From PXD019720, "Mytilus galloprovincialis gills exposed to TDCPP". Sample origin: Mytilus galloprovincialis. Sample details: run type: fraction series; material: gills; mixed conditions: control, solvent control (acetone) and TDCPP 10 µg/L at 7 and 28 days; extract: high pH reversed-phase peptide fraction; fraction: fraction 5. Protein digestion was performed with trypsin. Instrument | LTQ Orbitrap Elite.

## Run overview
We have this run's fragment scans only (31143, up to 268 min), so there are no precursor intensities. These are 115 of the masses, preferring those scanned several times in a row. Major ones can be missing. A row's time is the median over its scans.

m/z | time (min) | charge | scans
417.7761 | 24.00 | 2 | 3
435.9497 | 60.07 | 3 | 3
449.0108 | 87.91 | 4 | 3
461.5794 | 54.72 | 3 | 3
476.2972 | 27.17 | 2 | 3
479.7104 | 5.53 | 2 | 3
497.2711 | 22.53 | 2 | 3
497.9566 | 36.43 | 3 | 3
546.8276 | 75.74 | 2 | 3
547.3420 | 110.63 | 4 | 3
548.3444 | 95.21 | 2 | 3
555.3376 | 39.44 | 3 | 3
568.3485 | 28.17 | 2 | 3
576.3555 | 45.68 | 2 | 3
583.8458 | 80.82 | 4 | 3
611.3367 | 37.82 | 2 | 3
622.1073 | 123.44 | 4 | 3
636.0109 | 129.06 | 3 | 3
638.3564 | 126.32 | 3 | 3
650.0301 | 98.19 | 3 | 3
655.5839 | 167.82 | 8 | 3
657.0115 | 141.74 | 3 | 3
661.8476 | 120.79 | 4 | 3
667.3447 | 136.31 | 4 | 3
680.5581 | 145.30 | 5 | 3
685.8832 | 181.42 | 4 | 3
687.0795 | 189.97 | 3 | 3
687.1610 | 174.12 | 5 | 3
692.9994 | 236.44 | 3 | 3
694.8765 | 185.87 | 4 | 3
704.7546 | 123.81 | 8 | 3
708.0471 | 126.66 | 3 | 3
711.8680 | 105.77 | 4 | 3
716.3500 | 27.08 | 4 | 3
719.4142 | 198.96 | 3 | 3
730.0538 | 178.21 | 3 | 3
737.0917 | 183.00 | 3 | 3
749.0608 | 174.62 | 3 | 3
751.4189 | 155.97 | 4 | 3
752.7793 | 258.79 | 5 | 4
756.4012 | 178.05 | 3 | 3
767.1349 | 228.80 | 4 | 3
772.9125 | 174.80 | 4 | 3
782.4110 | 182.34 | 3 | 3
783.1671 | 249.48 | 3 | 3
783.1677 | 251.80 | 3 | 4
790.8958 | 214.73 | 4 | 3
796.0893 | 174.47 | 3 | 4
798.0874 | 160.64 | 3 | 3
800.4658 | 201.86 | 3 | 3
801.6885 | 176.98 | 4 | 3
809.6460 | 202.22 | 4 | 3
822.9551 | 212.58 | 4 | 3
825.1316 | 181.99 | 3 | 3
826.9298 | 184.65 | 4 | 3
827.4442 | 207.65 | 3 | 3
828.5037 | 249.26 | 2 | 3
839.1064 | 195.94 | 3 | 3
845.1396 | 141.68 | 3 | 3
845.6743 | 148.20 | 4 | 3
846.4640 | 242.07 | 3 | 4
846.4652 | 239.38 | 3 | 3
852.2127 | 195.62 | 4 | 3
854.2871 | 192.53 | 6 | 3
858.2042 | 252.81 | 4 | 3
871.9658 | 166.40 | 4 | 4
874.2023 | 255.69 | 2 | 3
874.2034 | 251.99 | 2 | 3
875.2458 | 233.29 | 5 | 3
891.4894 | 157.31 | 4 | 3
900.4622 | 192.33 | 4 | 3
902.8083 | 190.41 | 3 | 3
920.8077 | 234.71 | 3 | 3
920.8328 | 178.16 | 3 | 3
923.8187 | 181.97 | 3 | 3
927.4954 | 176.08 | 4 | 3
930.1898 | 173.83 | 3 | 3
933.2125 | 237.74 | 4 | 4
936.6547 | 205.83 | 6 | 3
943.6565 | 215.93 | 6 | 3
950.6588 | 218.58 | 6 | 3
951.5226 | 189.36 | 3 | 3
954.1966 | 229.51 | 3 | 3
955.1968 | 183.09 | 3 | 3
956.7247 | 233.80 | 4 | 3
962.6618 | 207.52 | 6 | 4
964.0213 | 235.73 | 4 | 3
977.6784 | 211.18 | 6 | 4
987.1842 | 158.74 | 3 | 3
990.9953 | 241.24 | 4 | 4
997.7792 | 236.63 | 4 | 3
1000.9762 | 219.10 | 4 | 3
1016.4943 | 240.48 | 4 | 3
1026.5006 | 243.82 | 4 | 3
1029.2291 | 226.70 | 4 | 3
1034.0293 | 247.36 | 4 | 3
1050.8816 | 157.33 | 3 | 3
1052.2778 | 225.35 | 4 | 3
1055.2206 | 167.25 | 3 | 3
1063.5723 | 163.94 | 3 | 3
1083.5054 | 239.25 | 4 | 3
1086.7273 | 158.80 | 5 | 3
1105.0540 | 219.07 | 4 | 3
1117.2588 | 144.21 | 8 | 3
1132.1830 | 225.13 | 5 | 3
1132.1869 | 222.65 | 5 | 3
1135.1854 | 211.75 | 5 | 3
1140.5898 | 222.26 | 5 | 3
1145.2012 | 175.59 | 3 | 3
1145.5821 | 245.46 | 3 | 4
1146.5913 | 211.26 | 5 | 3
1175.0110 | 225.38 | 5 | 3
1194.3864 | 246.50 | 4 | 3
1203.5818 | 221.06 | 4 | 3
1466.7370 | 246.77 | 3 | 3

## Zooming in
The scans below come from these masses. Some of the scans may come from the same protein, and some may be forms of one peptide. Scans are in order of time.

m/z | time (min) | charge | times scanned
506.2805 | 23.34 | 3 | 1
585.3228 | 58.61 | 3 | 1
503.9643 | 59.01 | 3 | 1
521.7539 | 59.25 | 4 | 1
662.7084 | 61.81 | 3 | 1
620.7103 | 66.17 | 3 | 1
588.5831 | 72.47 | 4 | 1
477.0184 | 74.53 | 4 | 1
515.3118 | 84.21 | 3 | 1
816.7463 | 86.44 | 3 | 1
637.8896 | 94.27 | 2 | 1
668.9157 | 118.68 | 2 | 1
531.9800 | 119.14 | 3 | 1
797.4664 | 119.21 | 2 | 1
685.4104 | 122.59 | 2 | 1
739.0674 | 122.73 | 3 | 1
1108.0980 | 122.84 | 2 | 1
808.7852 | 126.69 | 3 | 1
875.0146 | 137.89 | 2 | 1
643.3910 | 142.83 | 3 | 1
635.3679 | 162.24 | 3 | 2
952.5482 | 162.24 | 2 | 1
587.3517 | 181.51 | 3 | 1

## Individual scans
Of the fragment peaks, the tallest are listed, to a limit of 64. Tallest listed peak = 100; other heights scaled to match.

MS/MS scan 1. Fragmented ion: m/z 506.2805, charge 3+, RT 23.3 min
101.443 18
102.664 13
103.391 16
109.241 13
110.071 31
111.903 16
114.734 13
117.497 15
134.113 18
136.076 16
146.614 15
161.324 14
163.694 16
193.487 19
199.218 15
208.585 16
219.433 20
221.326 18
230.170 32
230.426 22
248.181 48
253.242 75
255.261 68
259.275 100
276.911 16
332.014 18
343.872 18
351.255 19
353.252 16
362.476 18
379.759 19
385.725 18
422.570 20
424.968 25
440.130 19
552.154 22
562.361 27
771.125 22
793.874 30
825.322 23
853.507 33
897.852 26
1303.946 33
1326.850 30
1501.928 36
Assignment: no peptide assigned

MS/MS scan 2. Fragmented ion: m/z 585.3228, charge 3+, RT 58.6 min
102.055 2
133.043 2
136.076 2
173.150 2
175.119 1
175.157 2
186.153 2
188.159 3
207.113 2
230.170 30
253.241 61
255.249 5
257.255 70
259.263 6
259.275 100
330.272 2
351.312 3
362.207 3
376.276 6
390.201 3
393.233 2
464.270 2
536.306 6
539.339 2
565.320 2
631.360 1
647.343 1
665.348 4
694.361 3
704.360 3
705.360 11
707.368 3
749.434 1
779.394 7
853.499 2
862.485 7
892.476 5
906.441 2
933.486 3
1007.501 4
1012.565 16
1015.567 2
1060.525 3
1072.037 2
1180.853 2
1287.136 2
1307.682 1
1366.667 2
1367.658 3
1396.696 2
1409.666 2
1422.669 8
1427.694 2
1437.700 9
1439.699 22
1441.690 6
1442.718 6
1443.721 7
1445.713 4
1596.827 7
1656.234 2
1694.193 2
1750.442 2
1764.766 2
Assignment: (+229.16)-C(+57.02)K(+229.16)DINEC(+57.02)K(+229.16)
Estimated probability: 0.90
Source protein: Fibrillin 1 (MGAL_10B036187, A0A8B6GUZ8)
Identified fragments: 230.170 tag ion; 779.394 y4; 862.485 b3; 376.276 y1; 536.306 y2; 892.476 y5; 665.348 y3; 1007.501 y6; 390.201 b1; 362.207 a1; 133.043 imm(C(cam)); 102.055 imm(E); 647.343 y3-H2O

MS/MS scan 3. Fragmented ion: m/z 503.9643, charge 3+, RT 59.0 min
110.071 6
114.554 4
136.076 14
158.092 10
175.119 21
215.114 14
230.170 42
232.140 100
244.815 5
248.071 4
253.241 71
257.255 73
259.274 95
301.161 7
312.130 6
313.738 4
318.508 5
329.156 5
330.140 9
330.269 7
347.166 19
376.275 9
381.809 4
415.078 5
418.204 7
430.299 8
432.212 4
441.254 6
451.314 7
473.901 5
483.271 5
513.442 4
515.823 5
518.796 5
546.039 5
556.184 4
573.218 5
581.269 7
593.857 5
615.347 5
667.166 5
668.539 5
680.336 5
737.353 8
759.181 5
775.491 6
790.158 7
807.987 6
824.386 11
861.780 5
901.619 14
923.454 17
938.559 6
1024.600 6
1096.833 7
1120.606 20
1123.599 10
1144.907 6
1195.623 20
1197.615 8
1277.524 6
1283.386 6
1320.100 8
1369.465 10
Assignment: (+229.16)-K(+229.16)VSGVYAN(+0.98)GR
Estimated probability: 0.99
Source protein: Fibrillin 1 (MGAL_10B036187, A0A8B6GUZ8)
Identified fragments: 232.140 y2; 230.170 tag ion; 175.119 y1; 347.166 y3; 923.454 y9; 136.076 imm(Y); 215.114 y2-NH3; 824.386 y8; 158.092 y1-NH3; 330.140 y3-NH3; 737.353 y7; 418.204 y4; 581.269 y5; 680.336 y6; 329.156 y3-H2O

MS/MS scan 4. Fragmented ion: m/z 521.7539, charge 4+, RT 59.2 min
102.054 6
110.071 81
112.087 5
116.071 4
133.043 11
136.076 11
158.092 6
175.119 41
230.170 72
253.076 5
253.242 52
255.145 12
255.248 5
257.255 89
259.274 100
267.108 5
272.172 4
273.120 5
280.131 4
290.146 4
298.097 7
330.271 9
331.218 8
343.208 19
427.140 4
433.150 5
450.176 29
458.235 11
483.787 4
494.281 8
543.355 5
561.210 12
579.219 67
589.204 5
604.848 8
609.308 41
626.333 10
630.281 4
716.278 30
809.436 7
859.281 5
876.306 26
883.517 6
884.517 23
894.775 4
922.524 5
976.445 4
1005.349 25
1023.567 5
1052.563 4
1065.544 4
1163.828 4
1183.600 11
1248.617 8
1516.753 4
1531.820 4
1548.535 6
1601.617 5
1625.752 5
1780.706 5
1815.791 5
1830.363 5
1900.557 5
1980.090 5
Assignment: (+229.16)-TYDK(+229.16)LEC(+57.02)HEC(+57.02)DR
Estimated probability: 0.99
Source protein: Uncharacterized protein (MGAL_10B042003, A0A8B6BYF3)
Identified fragments: 110.071 imm(H); 230.170 tag ion; 579.219 y4; 609.308 b3; 175.119 y1; 716.278 y5; 450.176 y3; 876.306 y6; 1005.349 y7; 561.210 y4-H2O; 136.076 imm(Y); 133.043 imm(C(cam)); 331.218 b1; 604.848 b6²⁺; 494.281 b2; 298.097 int. C(+57.02)H; 158.092 y1-NH3; 102.054 imm(E); 859.281 y6-NH3; 267.108 int. HE; 112.087 imm(R-NH3); 433.150 y3-NH3; 273.120 y2-NH3; 483.787 b4²⁺; 427.140 int. EC(+57.02)H; 290.146 y2

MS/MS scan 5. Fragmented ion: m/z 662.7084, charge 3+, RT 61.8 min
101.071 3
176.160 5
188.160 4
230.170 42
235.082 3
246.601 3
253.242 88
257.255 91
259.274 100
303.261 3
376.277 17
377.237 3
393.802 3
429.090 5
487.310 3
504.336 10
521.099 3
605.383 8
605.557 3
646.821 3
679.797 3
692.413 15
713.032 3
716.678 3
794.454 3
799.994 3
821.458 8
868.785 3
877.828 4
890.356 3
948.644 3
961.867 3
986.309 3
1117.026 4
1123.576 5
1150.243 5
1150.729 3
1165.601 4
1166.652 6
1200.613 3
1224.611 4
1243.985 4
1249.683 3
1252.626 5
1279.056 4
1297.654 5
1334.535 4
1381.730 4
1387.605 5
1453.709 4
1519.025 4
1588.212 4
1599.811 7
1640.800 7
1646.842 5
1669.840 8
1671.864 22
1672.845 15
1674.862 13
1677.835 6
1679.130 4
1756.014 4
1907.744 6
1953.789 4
Assignment: (+229.16)-FK(+229.16)ESSQESTQK(+229.16)
Estimated probability: 0.90
Source protein: glutamate synthase (ferredoxin) (MGAL_10B086331, A0A8B6E3G0)
Identified fragments: 230.170 tag ion; 376.277 y1; 692.413 y4; 504.336 y2; 821.458 y5; 605.383 y3; 1252.626 y9; 1123.576 y8; 1381.730 b8; 377.237 b1; 487.310 y2-NH3; 101.071 imm(Q)

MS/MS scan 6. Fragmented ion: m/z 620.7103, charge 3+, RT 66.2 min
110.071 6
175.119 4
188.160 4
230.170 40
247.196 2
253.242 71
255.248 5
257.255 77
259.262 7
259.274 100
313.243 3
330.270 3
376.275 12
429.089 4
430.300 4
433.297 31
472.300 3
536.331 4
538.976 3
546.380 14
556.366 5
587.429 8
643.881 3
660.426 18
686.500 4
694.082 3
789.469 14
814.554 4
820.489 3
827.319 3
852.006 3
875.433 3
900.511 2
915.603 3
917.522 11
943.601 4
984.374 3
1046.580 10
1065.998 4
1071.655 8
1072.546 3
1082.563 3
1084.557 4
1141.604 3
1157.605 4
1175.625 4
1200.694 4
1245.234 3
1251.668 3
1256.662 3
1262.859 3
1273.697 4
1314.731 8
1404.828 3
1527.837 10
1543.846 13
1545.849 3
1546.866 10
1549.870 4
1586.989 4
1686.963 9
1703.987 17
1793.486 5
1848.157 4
Assignment: (+229.16)-K(+229.16)VQEQENLGK(+229.16)
Estimated probability: 0.99
Source protein: Intraflagellar transport protein 81 (MGAL_10B007580, A0A8B6FSL9)
Identified fragments: 230.170 tag ion; 433.297 y2; 660.426 y4; 789.469 y5; 546.380 y3; 376.275 y1; 917.522 y6; 1046.580 y7; 1071.655 b5; 587.429 b1; 1314.731 b7; 1157.605 y8-NH3; 814.554 b3; 1200.694 b6; 686.500 b2; 1273.697 y9; 943.601 b4; 536.331 b5²⁺; 915.603 a4; 472.300 b4²⁺; 1256.662 y9-NH3; 900.511 y6-NH3

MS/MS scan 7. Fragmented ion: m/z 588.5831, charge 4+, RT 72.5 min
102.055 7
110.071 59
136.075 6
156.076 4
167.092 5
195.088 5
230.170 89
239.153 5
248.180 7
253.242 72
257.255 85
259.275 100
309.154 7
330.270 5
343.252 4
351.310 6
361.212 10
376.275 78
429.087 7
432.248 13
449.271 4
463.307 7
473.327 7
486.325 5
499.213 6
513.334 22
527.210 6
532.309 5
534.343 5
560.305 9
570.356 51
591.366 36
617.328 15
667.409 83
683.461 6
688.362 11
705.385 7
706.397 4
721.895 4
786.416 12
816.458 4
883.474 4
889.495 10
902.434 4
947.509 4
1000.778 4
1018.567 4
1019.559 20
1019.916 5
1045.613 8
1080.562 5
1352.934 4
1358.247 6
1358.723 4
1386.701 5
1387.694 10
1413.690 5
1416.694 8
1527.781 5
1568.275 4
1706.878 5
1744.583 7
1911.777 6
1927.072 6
Assignment: (+229.16)-MAQGAK(+229.16)PGEGGELPGHK(+229.16)
Estimated probability: 0.99
Source protein: glutamate synthase (ferredoxin) (MGAL_10B086331, A0A8B6E3G0)
Identified fragments: 230.170 tag ion; 667.409 y4; 376.275 y1; 110.071 imm(H); 570.356 y3; 513.334 y2; 617.328 b4; 432.248 b2; 786.416 b12²⁺; 688.362 b5; 361.212 b1; 560.305 b3; 1045.613 b6; 102.055 imm(E); 527.210 int. PGEGGE; 532.309 a3; 486.325 int. GAK(+229.16); 721.895 b11²⁺

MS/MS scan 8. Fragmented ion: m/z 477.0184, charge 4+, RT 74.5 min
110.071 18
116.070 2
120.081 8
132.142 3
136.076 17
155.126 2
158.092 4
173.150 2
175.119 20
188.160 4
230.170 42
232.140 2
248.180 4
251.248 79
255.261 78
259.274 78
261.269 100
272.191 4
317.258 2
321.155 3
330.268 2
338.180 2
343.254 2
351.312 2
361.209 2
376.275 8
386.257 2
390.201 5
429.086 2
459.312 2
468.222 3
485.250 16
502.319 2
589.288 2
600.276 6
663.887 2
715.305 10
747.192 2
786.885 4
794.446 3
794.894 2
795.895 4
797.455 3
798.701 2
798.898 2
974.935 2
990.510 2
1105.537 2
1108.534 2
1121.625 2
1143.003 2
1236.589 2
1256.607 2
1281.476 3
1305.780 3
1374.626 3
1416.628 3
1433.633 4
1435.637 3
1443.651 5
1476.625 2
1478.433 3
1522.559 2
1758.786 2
Assignment: (+229.16)-MK(+229.16)K(+229.16)DDDFYR
Estimated probability: 0.99
Source protein: a variant or close relative of Caspase-3 (MGAL_10B001658, A0A8B6H6P4)
Identified fragments: 230.170 tag ion; 175.119 y1; 136.076 imm(Y); 485.250 y3; 715.305 y5; 120.081 imm(F); 600.276 y4; 158.092 y1-NH3; 1305.780 b5; 468.222 y3-NH3; 321.155 y2-NH3; 338.180 y2; 361.209 b1

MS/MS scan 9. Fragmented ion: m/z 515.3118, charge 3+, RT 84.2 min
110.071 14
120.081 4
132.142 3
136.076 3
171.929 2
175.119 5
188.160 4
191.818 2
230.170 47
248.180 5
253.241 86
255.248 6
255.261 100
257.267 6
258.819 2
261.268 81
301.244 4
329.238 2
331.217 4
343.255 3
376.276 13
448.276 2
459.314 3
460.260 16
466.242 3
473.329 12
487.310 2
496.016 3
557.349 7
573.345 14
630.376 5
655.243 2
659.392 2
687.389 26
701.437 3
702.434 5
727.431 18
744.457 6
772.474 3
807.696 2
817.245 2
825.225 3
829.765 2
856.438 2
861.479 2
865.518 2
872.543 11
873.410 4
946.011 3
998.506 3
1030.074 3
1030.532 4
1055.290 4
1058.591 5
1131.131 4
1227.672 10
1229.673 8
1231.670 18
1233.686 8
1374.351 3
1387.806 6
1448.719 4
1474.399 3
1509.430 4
Assignment: (+229.16)-TELNLPDRK(+229.16)
Estimated probability: 0.85
Source protein: Caspase-3 (MGAL_10B001658, A0A8B6H6P4)
Identified fragments: 230.170 tag ion; 687.389 b4; 727.431 y4-NH3; 460.260 b2; 573.345 b3; 376.276 y1; 744.457 y4; 630.376 y3-NH3; 331.217 b1; 659.392 a4

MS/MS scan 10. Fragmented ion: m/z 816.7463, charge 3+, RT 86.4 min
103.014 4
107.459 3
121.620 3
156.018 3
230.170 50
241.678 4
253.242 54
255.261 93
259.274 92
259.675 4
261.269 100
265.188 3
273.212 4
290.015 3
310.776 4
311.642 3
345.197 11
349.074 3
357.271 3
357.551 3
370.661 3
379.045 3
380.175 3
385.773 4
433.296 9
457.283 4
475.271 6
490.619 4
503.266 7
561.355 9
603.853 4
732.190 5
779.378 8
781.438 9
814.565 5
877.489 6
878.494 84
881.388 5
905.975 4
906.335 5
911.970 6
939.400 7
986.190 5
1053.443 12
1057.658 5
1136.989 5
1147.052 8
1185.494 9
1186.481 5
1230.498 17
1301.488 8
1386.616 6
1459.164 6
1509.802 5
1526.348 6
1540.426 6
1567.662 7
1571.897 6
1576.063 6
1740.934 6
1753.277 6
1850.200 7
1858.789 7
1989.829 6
Assignment: (+229.16)-DGTFEC(+57.02)NC(+57.02)K(+229.16)PGYQGK(+229.16)
Estimated probability: 0.99
Source protein: Fibrillin 1 (MGAL_10B036187, A0A8B6GUZ8)
Identified fragments: 878.494 y6; 230.170 tag ion; 1053.443 b7; 345.197 b1; 561.355 y3; 433.296 y2; 781.438 y5; 779.378 b5; 939.400 b6; 503.266 b3; 475.271 a3

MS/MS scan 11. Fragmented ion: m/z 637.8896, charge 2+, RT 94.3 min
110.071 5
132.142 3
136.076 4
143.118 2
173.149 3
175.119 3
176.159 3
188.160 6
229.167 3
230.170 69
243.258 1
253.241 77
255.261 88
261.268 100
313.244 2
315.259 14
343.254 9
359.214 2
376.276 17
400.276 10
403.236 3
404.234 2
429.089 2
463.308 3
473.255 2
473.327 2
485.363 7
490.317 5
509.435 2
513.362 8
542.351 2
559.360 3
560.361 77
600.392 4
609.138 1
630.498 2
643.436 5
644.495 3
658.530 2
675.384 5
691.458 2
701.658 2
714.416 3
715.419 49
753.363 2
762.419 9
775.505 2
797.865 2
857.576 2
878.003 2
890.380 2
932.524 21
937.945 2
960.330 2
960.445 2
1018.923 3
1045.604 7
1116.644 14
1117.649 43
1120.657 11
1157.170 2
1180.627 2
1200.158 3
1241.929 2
Assignment: (+229.16)-IGISDPSK(+229.16)
Estimated probability: 0.99
Source protein: Neuronal cell adhesion molecule (MGAL_10B040741, A0A8B6CBW5)
Identified fragments: 560.361 y3; 230.170 tag ion; 715.419 b5; 932.524 y7; 376.276 y1; 315.259 a1; 400.276 b2; 762.419 y5; 343.254 b1; 513.362 b3; 485.363 a3; 675.384 y4; 600.392 b4; 463.308 y2; 542.351 y3-H2O

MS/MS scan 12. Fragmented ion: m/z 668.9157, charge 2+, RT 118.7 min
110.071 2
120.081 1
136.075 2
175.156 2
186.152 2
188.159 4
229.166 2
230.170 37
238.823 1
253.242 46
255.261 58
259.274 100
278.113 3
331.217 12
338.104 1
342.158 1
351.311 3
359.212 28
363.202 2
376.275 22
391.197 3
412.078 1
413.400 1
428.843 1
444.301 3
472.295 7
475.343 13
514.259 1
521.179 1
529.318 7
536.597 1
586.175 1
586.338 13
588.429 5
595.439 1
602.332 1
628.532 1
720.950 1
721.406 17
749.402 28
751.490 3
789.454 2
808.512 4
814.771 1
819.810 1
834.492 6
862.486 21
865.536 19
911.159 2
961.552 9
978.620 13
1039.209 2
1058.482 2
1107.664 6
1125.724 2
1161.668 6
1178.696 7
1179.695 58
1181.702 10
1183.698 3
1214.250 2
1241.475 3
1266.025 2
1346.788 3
Assignment: (+229.16)-EIGGYIVK(+229.16)
Estimated probability: 0.90
Lower-ranked matches: (+229.16)-EIGGYLVK(+229.16) (0.05)
I/L variants: identical fragment masses.
Source protein: Aggrecan x1 core isoform (AM593_02602, A0A3L5TSB6)
Identified fragments under the best match: 230.170 tag ion; 359.212 b1; 749.402 b5; 376.275 y1; 862.486 b6; 865.536 y6; 721.406 a5; 475.343 y2; 586.338 b4; 978.620 y7; 331.217 a1; 961.552 b7; 529.318 b3; 472.295 b2; 834.492 a6; 588.429 y3; 808.512 y5; 751.490 y4; 278.113 int. GGY; 444.301 a2; 391.197 int. IGGY; 136.075 imm(Y)

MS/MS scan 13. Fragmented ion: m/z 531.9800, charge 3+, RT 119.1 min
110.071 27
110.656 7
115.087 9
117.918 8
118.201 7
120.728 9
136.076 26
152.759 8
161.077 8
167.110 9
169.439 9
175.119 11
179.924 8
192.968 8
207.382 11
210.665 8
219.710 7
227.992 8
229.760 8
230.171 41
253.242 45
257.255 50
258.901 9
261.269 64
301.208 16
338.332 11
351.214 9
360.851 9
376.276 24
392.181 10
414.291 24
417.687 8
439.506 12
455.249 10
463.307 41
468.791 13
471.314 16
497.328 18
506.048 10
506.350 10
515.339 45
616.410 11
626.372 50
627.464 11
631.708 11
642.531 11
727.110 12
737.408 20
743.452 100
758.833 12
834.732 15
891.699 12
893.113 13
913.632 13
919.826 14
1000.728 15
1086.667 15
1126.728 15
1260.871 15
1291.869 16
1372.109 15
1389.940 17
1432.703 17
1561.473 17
Assignment: (+229.16)-ALTIDPQYSK(+229.16)
Estimated probability: 0.99
Source protein: Small glutamine-rich tetratricopeptide repeat-containing protein alpha (MGAL_10B065949, A0A8B6BW66)
Identified fragments: 743.452 b5; 626.372 y3; 515.339 b3; 463.307 y2; 230.171 tag ion; 136.076 imm(Y); 414.291 b2; 376.276 y1; 737.408 y4-NH3; 497.328 b3-H2O; 301.208 b1

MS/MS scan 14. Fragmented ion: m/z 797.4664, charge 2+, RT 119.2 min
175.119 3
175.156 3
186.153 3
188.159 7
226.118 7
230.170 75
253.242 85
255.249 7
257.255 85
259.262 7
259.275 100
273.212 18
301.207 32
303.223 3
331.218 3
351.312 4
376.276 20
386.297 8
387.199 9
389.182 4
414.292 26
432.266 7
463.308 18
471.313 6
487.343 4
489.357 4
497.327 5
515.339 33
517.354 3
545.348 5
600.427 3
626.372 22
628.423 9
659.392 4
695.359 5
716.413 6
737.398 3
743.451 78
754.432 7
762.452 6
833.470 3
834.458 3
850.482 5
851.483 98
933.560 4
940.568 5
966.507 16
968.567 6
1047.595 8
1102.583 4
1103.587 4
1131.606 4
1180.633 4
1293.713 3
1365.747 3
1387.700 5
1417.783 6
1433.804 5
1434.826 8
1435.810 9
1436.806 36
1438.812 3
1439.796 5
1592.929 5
Same neutral mass as scan 13, at another charge and at about the same time. Recurring here: that scan's b1, b2, b3, b5, y1, y2 and y3.
Assignment: (+229.16)-ALTIDPQYSK(+229.16)
Estimated probability: 0.99
Source protein: Small glutamine-rich tetratricopeptide repeat-containing protein alpha (MGAL_10B065949, A0A8B6BW66)
Identified fragments: 851.483 y5; 743.451 b5; 230.170 tag ion; 515.339 b3; 301.207 b1; 414.292 b2; 626.372 y3; 376.276 y1; 273.212 a1; 463.308 y2; 966.507 y6; 628.423 b4; 386.297 a2; 754.432 y4; 226.118 int. PQ; 968.567 b7; 940.568 a7; 497.327 b3-H2O; 1180.633 y8; 487.343 a3; 389.182 int. PQY; 834.458 y5-NH3; 600.427 a4; 737.398 y4-NH3; 833.470 y5-H2O
Probable co-eluting peptide: (+229.16)-TTINGLGSELK(+229.16), charge 2, m/z 795.98; its peaks: 432.266 b2; 489.357 y2; 545.348 b3; 659.392 b4; 716.413 b5; 762.452 y5

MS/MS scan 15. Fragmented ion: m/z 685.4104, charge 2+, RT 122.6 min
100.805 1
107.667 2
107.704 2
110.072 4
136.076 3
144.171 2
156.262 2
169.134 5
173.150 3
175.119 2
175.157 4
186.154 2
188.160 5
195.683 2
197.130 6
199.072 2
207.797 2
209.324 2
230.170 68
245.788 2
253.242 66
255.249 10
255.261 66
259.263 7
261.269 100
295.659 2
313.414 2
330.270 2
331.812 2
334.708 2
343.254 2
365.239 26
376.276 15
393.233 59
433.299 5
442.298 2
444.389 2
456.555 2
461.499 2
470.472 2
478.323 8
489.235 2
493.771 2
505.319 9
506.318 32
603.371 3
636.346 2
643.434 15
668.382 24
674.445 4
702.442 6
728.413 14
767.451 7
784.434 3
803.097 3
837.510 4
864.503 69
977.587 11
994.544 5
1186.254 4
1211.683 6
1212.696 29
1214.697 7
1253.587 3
Assignment: (+229.16)-YLPVYEK(+229.16)
Estimated probability: 0.99
Source protein: Glutathione S-transferase alpha (J7IAK1)
Identified fragments: 864.503 y5; 230.170 tag ion; 393.233 b1; 506.318 b2; 365.239 a1; 668.382 y3; 376.276 y1; 977.587 y6; 505.319 y2; 478.323 a2; 767.451 y4; 702.442 b4; 994.544 b6; 674.445 a4; 136.076 imm(Y); 603.371 b3; 489.235 int. PVYE

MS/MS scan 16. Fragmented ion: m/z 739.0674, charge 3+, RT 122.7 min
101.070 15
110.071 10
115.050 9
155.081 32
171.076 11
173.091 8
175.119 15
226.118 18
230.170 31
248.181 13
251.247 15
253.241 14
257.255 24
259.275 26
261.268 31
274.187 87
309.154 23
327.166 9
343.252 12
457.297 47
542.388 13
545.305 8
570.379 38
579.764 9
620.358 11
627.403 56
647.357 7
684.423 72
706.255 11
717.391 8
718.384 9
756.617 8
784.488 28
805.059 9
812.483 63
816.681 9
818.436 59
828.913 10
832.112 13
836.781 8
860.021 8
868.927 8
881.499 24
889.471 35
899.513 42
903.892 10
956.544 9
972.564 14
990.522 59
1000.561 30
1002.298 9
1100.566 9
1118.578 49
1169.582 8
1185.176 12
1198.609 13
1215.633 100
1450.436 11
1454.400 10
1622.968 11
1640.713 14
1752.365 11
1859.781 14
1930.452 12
Assignment: (+229.16)-LNLGGQSTPGATATATVGDVR
Estimated probability: 0.99
Source protein: Fibrillin 1 (MGAL_10B036187, A0A8B6GUZ8)
Identified fragments: 1215.633 y13; 274.187 y2; 684.423 b5; 812.483 b6; 818.436 y8; 990.522 y10; 627.403 b4; 1118.578 y12; 457.297 b2; 899.513 b7; 570.379 b3; 889.471 y9; 155.081 int. PG; 230.170 tag ion; 1000.561 b8; 784.488 a6; 881.499 b7-H2O; 226.118 int. PGA; 175.119 y1; 101.070 imm(Q); 972.564 a8; 1198.609 y13-NH3; 542.388 a3; 343.252 b1; 1100.566 y12-H2O; 327.166 int. TPGA; 115.050 int. GG; 545.305 y5; 717.391 y7; 173.091 int. AT

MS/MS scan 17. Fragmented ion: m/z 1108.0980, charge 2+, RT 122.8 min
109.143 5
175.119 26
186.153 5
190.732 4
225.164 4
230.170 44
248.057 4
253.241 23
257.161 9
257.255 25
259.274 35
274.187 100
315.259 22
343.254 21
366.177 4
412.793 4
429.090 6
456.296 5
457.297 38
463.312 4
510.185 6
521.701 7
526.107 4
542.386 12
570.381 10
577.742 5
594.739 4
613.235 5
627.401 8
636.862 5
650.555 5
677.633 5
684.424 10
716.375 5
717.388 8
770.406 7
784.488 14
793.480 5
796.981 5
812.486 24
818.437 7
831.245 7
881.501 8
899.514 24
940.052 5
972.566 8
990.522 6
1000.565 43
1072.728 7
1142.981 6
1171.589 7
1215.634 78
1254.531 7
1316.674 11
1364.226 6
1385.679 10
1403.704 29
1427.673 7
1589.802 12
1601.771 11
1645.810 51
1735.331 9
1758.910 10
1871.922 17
The same neutral mass as scan 16, at another charge and at about the same time. Shared peaks include that scan's b7, b8, y1, y2, y7, y8, y10 and y13.
Assignment: (+229.16)-LNLGGQSTPGATATATVGDVR
Estimated probability: 0.99
Source protein: Fibrillin 1 (MGAL_10B036187, A0A8B6GUZ8)
Identified fragments: 274.187 y2; 1215.634 y13; 1645.810 y18; 230.170 tag ion; 1000.565 b8; 457.297 b2; 1403.704 y15; 175.119 y1; 899.514 b7; 812.486 b6; 315.259 a1; 343.254 b1; 784.488 a6; 542.386 a3; 1316.674 y14; 684.424 b5; 1758.910 y19; 570.381 b3; 257.161 y2-NH3; 717.388 y7; 627.401 b4; 881.501 b7-H2O; 972.566 a8; 818.437 y8; 990.522 y10

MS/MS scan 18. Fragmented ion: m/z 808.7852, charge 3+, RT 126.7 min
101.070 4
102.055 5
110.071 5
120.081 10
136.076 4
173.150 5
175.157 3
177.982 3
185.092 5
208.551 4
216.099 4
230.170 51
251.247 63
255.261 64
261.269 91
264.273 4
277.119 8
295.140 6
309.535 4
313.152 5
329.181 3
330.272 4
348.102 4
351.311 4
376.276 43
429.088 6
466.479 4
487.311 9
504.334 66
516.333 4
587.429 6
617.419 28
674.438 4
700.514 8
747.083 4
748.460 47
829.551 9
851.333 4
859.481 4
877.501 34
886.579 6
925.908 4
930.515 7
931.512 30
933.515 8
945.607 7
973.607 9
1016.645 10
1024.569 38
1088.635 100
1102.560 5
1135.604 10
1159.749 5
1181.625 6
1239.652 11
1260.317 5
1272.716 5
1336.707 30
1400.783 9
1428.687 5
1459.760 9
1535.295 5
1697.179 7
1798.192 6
Assignment: (+229.16)-K(+229.16)LEGSDPSQFEMIQK(+229.16)
Estimated probability: 0.99
Source protein: Cilia- and flagella-associated protein 58 central coiled coil domain-containing protein (MGAL_10B051439, A0A8B6DNA9)
Identified fragments: 1088.635 b6; 504.334 y2; 230.170 tag ion; 748.460 y4; 376.276 y1; 1024.569 y6; 877.501 y5; 1336.707 y9; 617.419 y3; 1239.652 y8; 120.081 imm(F); 1135.604 y7-NH3; 487.311 b5²⁺; 829.551 b3; 1400.783 b9; 973.607 b5; 277.119 int. FE; 700.514 b2; 945.607 a5; 295.140 int. PSQ-H2O; 886.579 b4; 587.429 b1; 313.152 int. PSQ; 1272.716 b8; 102.055 imm(E); 185.092 int. PS; 101.070 imm(Q); 216.099 int. SQ

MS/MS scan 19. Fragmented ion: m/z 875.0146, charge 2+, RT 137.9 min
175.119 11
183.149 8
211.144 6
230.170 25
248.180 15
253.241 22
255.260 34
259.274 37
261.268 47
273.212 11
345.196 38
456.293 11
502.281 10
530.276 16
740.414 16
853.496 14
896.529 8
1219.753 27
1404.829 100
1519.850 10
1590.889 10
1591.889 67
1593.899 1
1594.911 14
Assignment: (+229.16)-N(+0.98)GQPLLVQNVPIAR
Estimated probability: 0.90
Source protein: Uncharacterized protein (MGAL_10B042003, A0A8B6BYF3)
Identified fragments: 1404.829 y13; 345.196 b1; 1219.753 y11; 230.170 tag ion; 530.276 b3; 740.414 b5; 853.496 b6; 175.119 y1; 456.293 y4; 502.281 a3; 896.529 y8; 183.149 int. PL-CO; 211.144 int. PL

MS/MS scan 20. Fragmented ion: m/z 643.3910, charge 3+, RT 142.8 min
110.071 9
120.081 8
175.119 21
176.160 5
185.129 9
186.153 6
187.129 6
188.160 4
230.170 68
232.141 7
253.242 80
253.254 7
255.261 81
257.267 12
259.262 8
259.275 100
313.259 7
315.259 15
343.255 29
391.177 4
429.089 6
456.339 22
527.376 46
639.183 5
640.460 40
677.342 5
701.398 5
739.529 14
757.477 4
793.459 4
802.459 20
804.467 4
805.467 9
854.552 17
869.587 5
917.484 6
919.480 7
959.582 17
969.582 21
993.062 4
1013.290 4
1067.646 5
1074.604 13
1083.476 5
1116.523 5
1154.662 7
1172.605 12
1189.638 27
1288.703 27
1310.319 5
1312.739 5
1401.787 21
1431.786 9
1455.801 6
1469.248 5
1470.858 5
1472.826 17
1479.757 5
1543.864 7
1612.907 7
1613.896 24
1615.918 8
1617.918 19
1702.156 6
Assignment: (+229.16)-LLALVDDGQIK(+229.16)ER
Estimated probability: 0.99
Source protein: Fibronectin type-III domain-containing protein (MGAL_10B018343, A0A8B6G0F8)
Identified fragments: 230.170 tag ion; 527.376 b3; 640.460 b4; 343.255 b1; 1189.638 y8; 1288.703 y9; 456.339 b2; 969.582 b7; 175.119 y1; 1401.787 y10; 959.582 y6; 854.552 b6; 1472.826 y11; 315.259 a1; 739.529 b5; 1074.604 y7; 1172.605 y8-NH3; 1154.662 b9; 1455.801 y11-NH3; 701.398 y10²⁺; 757.477 y4-NH3; 793.459 y12²⁺

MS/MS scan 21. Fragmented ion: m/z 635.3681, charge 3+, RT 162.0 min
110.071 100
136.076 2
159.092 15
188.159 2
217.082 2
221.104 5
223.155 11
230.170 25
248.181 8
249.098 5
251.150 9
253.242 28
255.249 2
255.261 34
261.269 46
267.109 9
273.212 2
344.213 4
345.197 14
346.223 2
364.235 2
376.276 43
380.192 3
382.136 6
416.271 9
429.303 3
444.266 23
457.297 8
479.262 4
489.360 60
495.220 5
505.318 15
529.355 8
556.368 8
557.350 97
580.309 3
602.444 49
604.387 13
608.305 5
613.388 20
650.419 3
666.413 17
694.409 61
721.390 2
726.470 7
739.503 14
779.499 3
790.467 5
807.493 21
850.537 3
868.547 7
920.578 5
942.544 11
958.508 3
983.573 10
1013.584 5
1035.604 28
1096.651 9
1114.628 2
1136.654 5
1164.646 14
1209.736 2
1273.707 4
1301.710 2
Assignment: (+229.16)-NIVGLTDATWVEK(+229.16)
Estimated probability: 0.99
Source protein: Fibrillin 1 (MGAL_10B036187, A0A8B6GUZ8)
Identified fragments: 376.276 y1; 230.170 tag ion; 613.388 b4; 505.318 y2; 159.092 imm(W); 604.387 y3; 942.544 b7; 457.297 b2; 556.368 b3; 726.470 b5; 790.467 y4; 1013.584 b8; 1273.707 y9-H2O; 344.213 b1; 429.303 a2; 1114.628 b9
Probable co-eluting peptide: (+229.16)-DVLHLLDEHLLK(+229.16), charge 3, m/z 635.05; its peaks: 444.266 b2; 489.360 y2; 557.350 b3; 602.444 y3; 694.409 b4; 739.503 y4; 807.493 b5; 868.547 y5; 920.578 b6; 983.573 y6; 1035.604 b7; 1096.651 y7; 1164.646 b8; 1209.736 y8; 1301.710 b9

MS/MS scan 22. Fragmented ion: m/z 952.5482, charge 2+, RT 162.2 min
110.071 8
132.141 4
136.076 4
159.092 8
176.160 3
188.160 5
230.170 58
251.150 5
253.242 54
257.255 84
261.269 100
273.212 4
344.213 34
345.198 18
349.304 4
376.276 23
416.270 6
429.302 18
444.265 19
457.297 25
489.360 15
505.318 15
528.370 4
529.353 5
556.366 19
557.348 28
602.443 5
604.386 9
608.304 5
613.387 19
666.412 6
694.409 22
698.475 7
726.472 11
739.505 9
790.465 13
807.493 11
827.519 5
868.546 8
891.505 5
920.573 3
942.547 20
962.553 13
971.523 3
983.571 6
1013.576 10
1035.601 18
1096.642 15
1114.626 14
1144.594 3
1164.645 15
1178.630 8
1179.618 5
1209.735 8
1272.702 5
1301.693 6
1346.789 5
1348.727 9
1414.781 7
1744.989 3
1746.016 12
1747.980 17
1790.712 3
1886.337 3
The same neutral mass as scan 21, at another charge and at about the same time. Shared peaks include scan 21's b5, b7, b8, b9, y1, y2, y3 and y4.
Assignment: (+229.16)-NIVGLTDATWVEK(+229.16)
Estimated probability: 0.99
Source protein: Fibrillin 1 (MGAL_10B036187, A0A8B6GUZ8)
Identified fragments: 230.170 tag ion; 344.213 b1; 457.297 b2; 376.276 y1; 942.547 b7; 613.387 b4; 556.366 b3; 429.302 a2; 505.318 y2; 1114.626 b9; 790.465 y4; 962.553 y6; 726.472 b5; 1013.576 b8; 604.386 y3; 1348.727 y10; 1178.630 y8; 159.092 imm(W); 698.475 a5; 891.505 y5; 827.519 b6; 528.370 a3

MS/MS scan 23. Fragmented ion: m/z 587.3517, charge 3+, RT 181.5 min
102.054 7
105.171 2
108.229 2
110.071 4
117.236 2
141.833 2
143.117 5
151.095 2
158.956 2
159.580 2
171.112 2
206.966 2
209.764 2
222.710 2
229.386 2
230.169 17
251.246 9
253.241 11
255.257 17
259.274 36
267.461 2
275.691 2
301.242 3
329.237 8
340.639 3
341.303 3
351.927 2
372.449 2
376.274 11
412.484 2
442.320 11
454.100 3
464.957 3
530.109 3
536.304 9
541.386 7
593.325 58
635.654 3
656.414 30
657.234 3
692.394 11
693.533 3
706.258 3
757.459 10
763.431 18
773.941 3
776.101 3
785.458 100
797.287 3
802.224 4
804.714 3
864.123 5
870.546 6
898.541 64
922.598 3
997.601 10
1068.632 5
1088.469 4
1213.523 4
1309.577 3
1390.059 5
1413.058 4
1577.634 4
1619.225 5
Assignment: (+229.16)-VLVDELVAVGC(+57.02)K(+229.16)
Estimated probability: 0.99
Source protein: MIB/HERC2 domain-containing protein (MGAL_10B074151, A0A8B6D8A7)
Identified fragments: 785.458 b5; 898.541 b6; 593.325 y3; 656.414 b4; 763.431 y5; 230.169 tag ion; 376.274 y1; 692.394 y4; 442.320 b2; 997.601 b7; 757.459 a5; 536.304 y2; 329.237 b1; 102.054 imm(E); 541.386 b3; 870.546 a6; 143.117 int. VA-CO; 301.242 a1; 171.112 int. VA

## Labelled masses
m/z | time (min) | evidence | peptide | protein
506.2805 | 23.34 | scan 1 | unlabelled | -
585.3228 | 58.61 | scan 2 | (+229.16)-C(+57.02)K(+229.16)DINEC(+57.02)K(+229.16) | Fibrillin 1 (A0A8B6GUZ8)
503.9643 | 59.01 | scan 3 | (+229.16)-K(+229.16)VSGVYAN(+0.98)GR | Fibrillin 1 (A0A8B6GUZ8)
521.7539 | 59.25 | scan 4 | (+229.16)-TYDK(+229.16)LEC(+57.02)HEC(+57.02)DR | Uncharacterized protein (A0A8B6BYF3)
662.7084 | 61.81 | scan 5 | (+229.16)-FK(+229.16)ESSQESTQK(+229.16) | glutamate synthase (ferredoxin) (A0A8B6E3G0)
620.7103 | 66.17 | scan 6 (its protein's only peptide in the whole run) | (+229.16)-K(+229.16)VQEQENLGK(+229.16) | Intraflagellar transport protein 81 (A0A8B6FSL9) (rests on one peptide)
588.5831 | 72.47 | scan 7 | (+229.16)-MAQGAK(+229.16)PGEGGELPGHK(+229.16) | glutamate synthase (ferredoxin) (A0A8B6E3G0)
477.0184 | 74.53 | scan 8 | (+229.16)-MK(+229.16)K(+229.16)DDDFYR | a variant or close relative of Caspase-3 (A0A8B6H6P4)
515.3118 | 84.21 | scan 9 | (+229.16)-TELNLPDRK(+229.16) | Caspase-3 (A0A8B6H6P4)
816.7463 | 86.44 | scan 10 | (+229.16)-DGTFEC(+57.02)NC(+57.02)K(+229.16)PGYQGK(+229.16) | Fibrillin 1 (A0A8B6GUZ8)
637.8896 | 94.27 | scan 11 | (+229.16)-IGISDPSK(+229.16) | Neuronal cell adhesion molecule (A0A8B6CBW5)
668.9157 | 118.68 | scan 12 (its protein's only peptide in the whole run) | (+229.16)-EIGGYIVK(+229.16) | Aggrecan x1 core isoform (A0A3L5TSB6) (rests on one peptide)
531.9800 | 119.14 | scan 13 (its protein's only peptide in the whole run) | (+229.16)-ALTIDPQYSK(+229.16) | Small glutamine-rich tetratricopeptide repeat-containing protein alpha (A0A8B6BW66) (rests on one peptide)
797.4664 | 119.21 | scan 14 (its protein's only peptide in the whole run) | (+229.16)-ALTIDPQYSK(+229.16) | Small glutamine-rich tetratricopeptide repeat-containing protein alpha (A0A8B6BW66) (rests on one peptide)
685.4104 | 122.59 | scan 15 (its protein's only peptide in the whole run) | (+229.16)-YLPVYEK(+229.16) | Glutathione S-transferase alpha (J7IAK1) (rests on one peptide)
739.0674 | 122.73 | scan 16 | (+229.16)-LNLGGQSTPGATATATVGDVR | Fibrillin 1 (A0A8B6GUZ8)
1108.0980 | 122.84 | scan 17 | (+229.16)-LNLGGQSTPGATATATVGDVR | Fibrillin 1 (A0A8B6GUZ8)
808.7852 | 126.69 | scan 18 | (+229.16)-K(+229.16)LEGSDPSQFEMIQK(+229.16) | Cilia- and flagella-associated protein 58 central coiled coil domain-containing protein (A0A8B6DNA9)
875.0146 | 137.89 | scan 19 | (+229.16)-N(+0.98)GQPLLVQNVPIAR | Uncharacterized protein (A0A8B6BYF3)
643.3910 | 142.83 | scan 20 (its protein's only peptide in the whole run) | (+229.16)-LLALVDDGQIK(+229.16)ER | Fibronectin type-III domain-containing protein (A0A8B6G0F8) (rests on one peptide)
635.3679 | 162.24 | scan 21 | (+229.16)-NIVGLTDATWVEK(+229.16) | Fibrillin 1 (A0A8B6GUZ8)
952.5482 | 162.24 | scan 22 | (+229.16)-NIVGLTDATWVEK(+229.16) | Fibrillin 1 (A0A8B6GUZ8)
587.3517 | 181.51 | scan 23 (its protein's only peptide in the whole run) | (+229.16)-VLVDELVAVGC(+57.02)K(+229.16) | MIB/HERC2 domain-containing protein (A0A8B6D8A7) (rests on one peptide)

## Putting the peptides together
- Scans 2, 3, 10, 16, 17, 21 and 22: 5 peptides of Fibrillin 1 (MGAL_10B036187, A0A8B6GUZ8). These scans cover residues 127-147, 375-399, 547-559 and 988-995 of its 1369 residues.
- Scans 4 and 19: 2 peptides of Uncharacterized protein (MGAL_10B042003, A0A8B6BYF3). These scans cover residues 23-34 and 74-87 of its 114 residues.
- Scans 5 and 7: 2 peptides of glutamate synthase (ferredoxin) (MGAL_10B086331, A0A8B6E3G0). These scans cover residues 892-902 and 1012-1028 of its 1465 residues.
- Scans 8 and 9: 2 peptides of Caspase-3 (MGAL_10B001658, A0A8B6H6P4) or of its close relatives.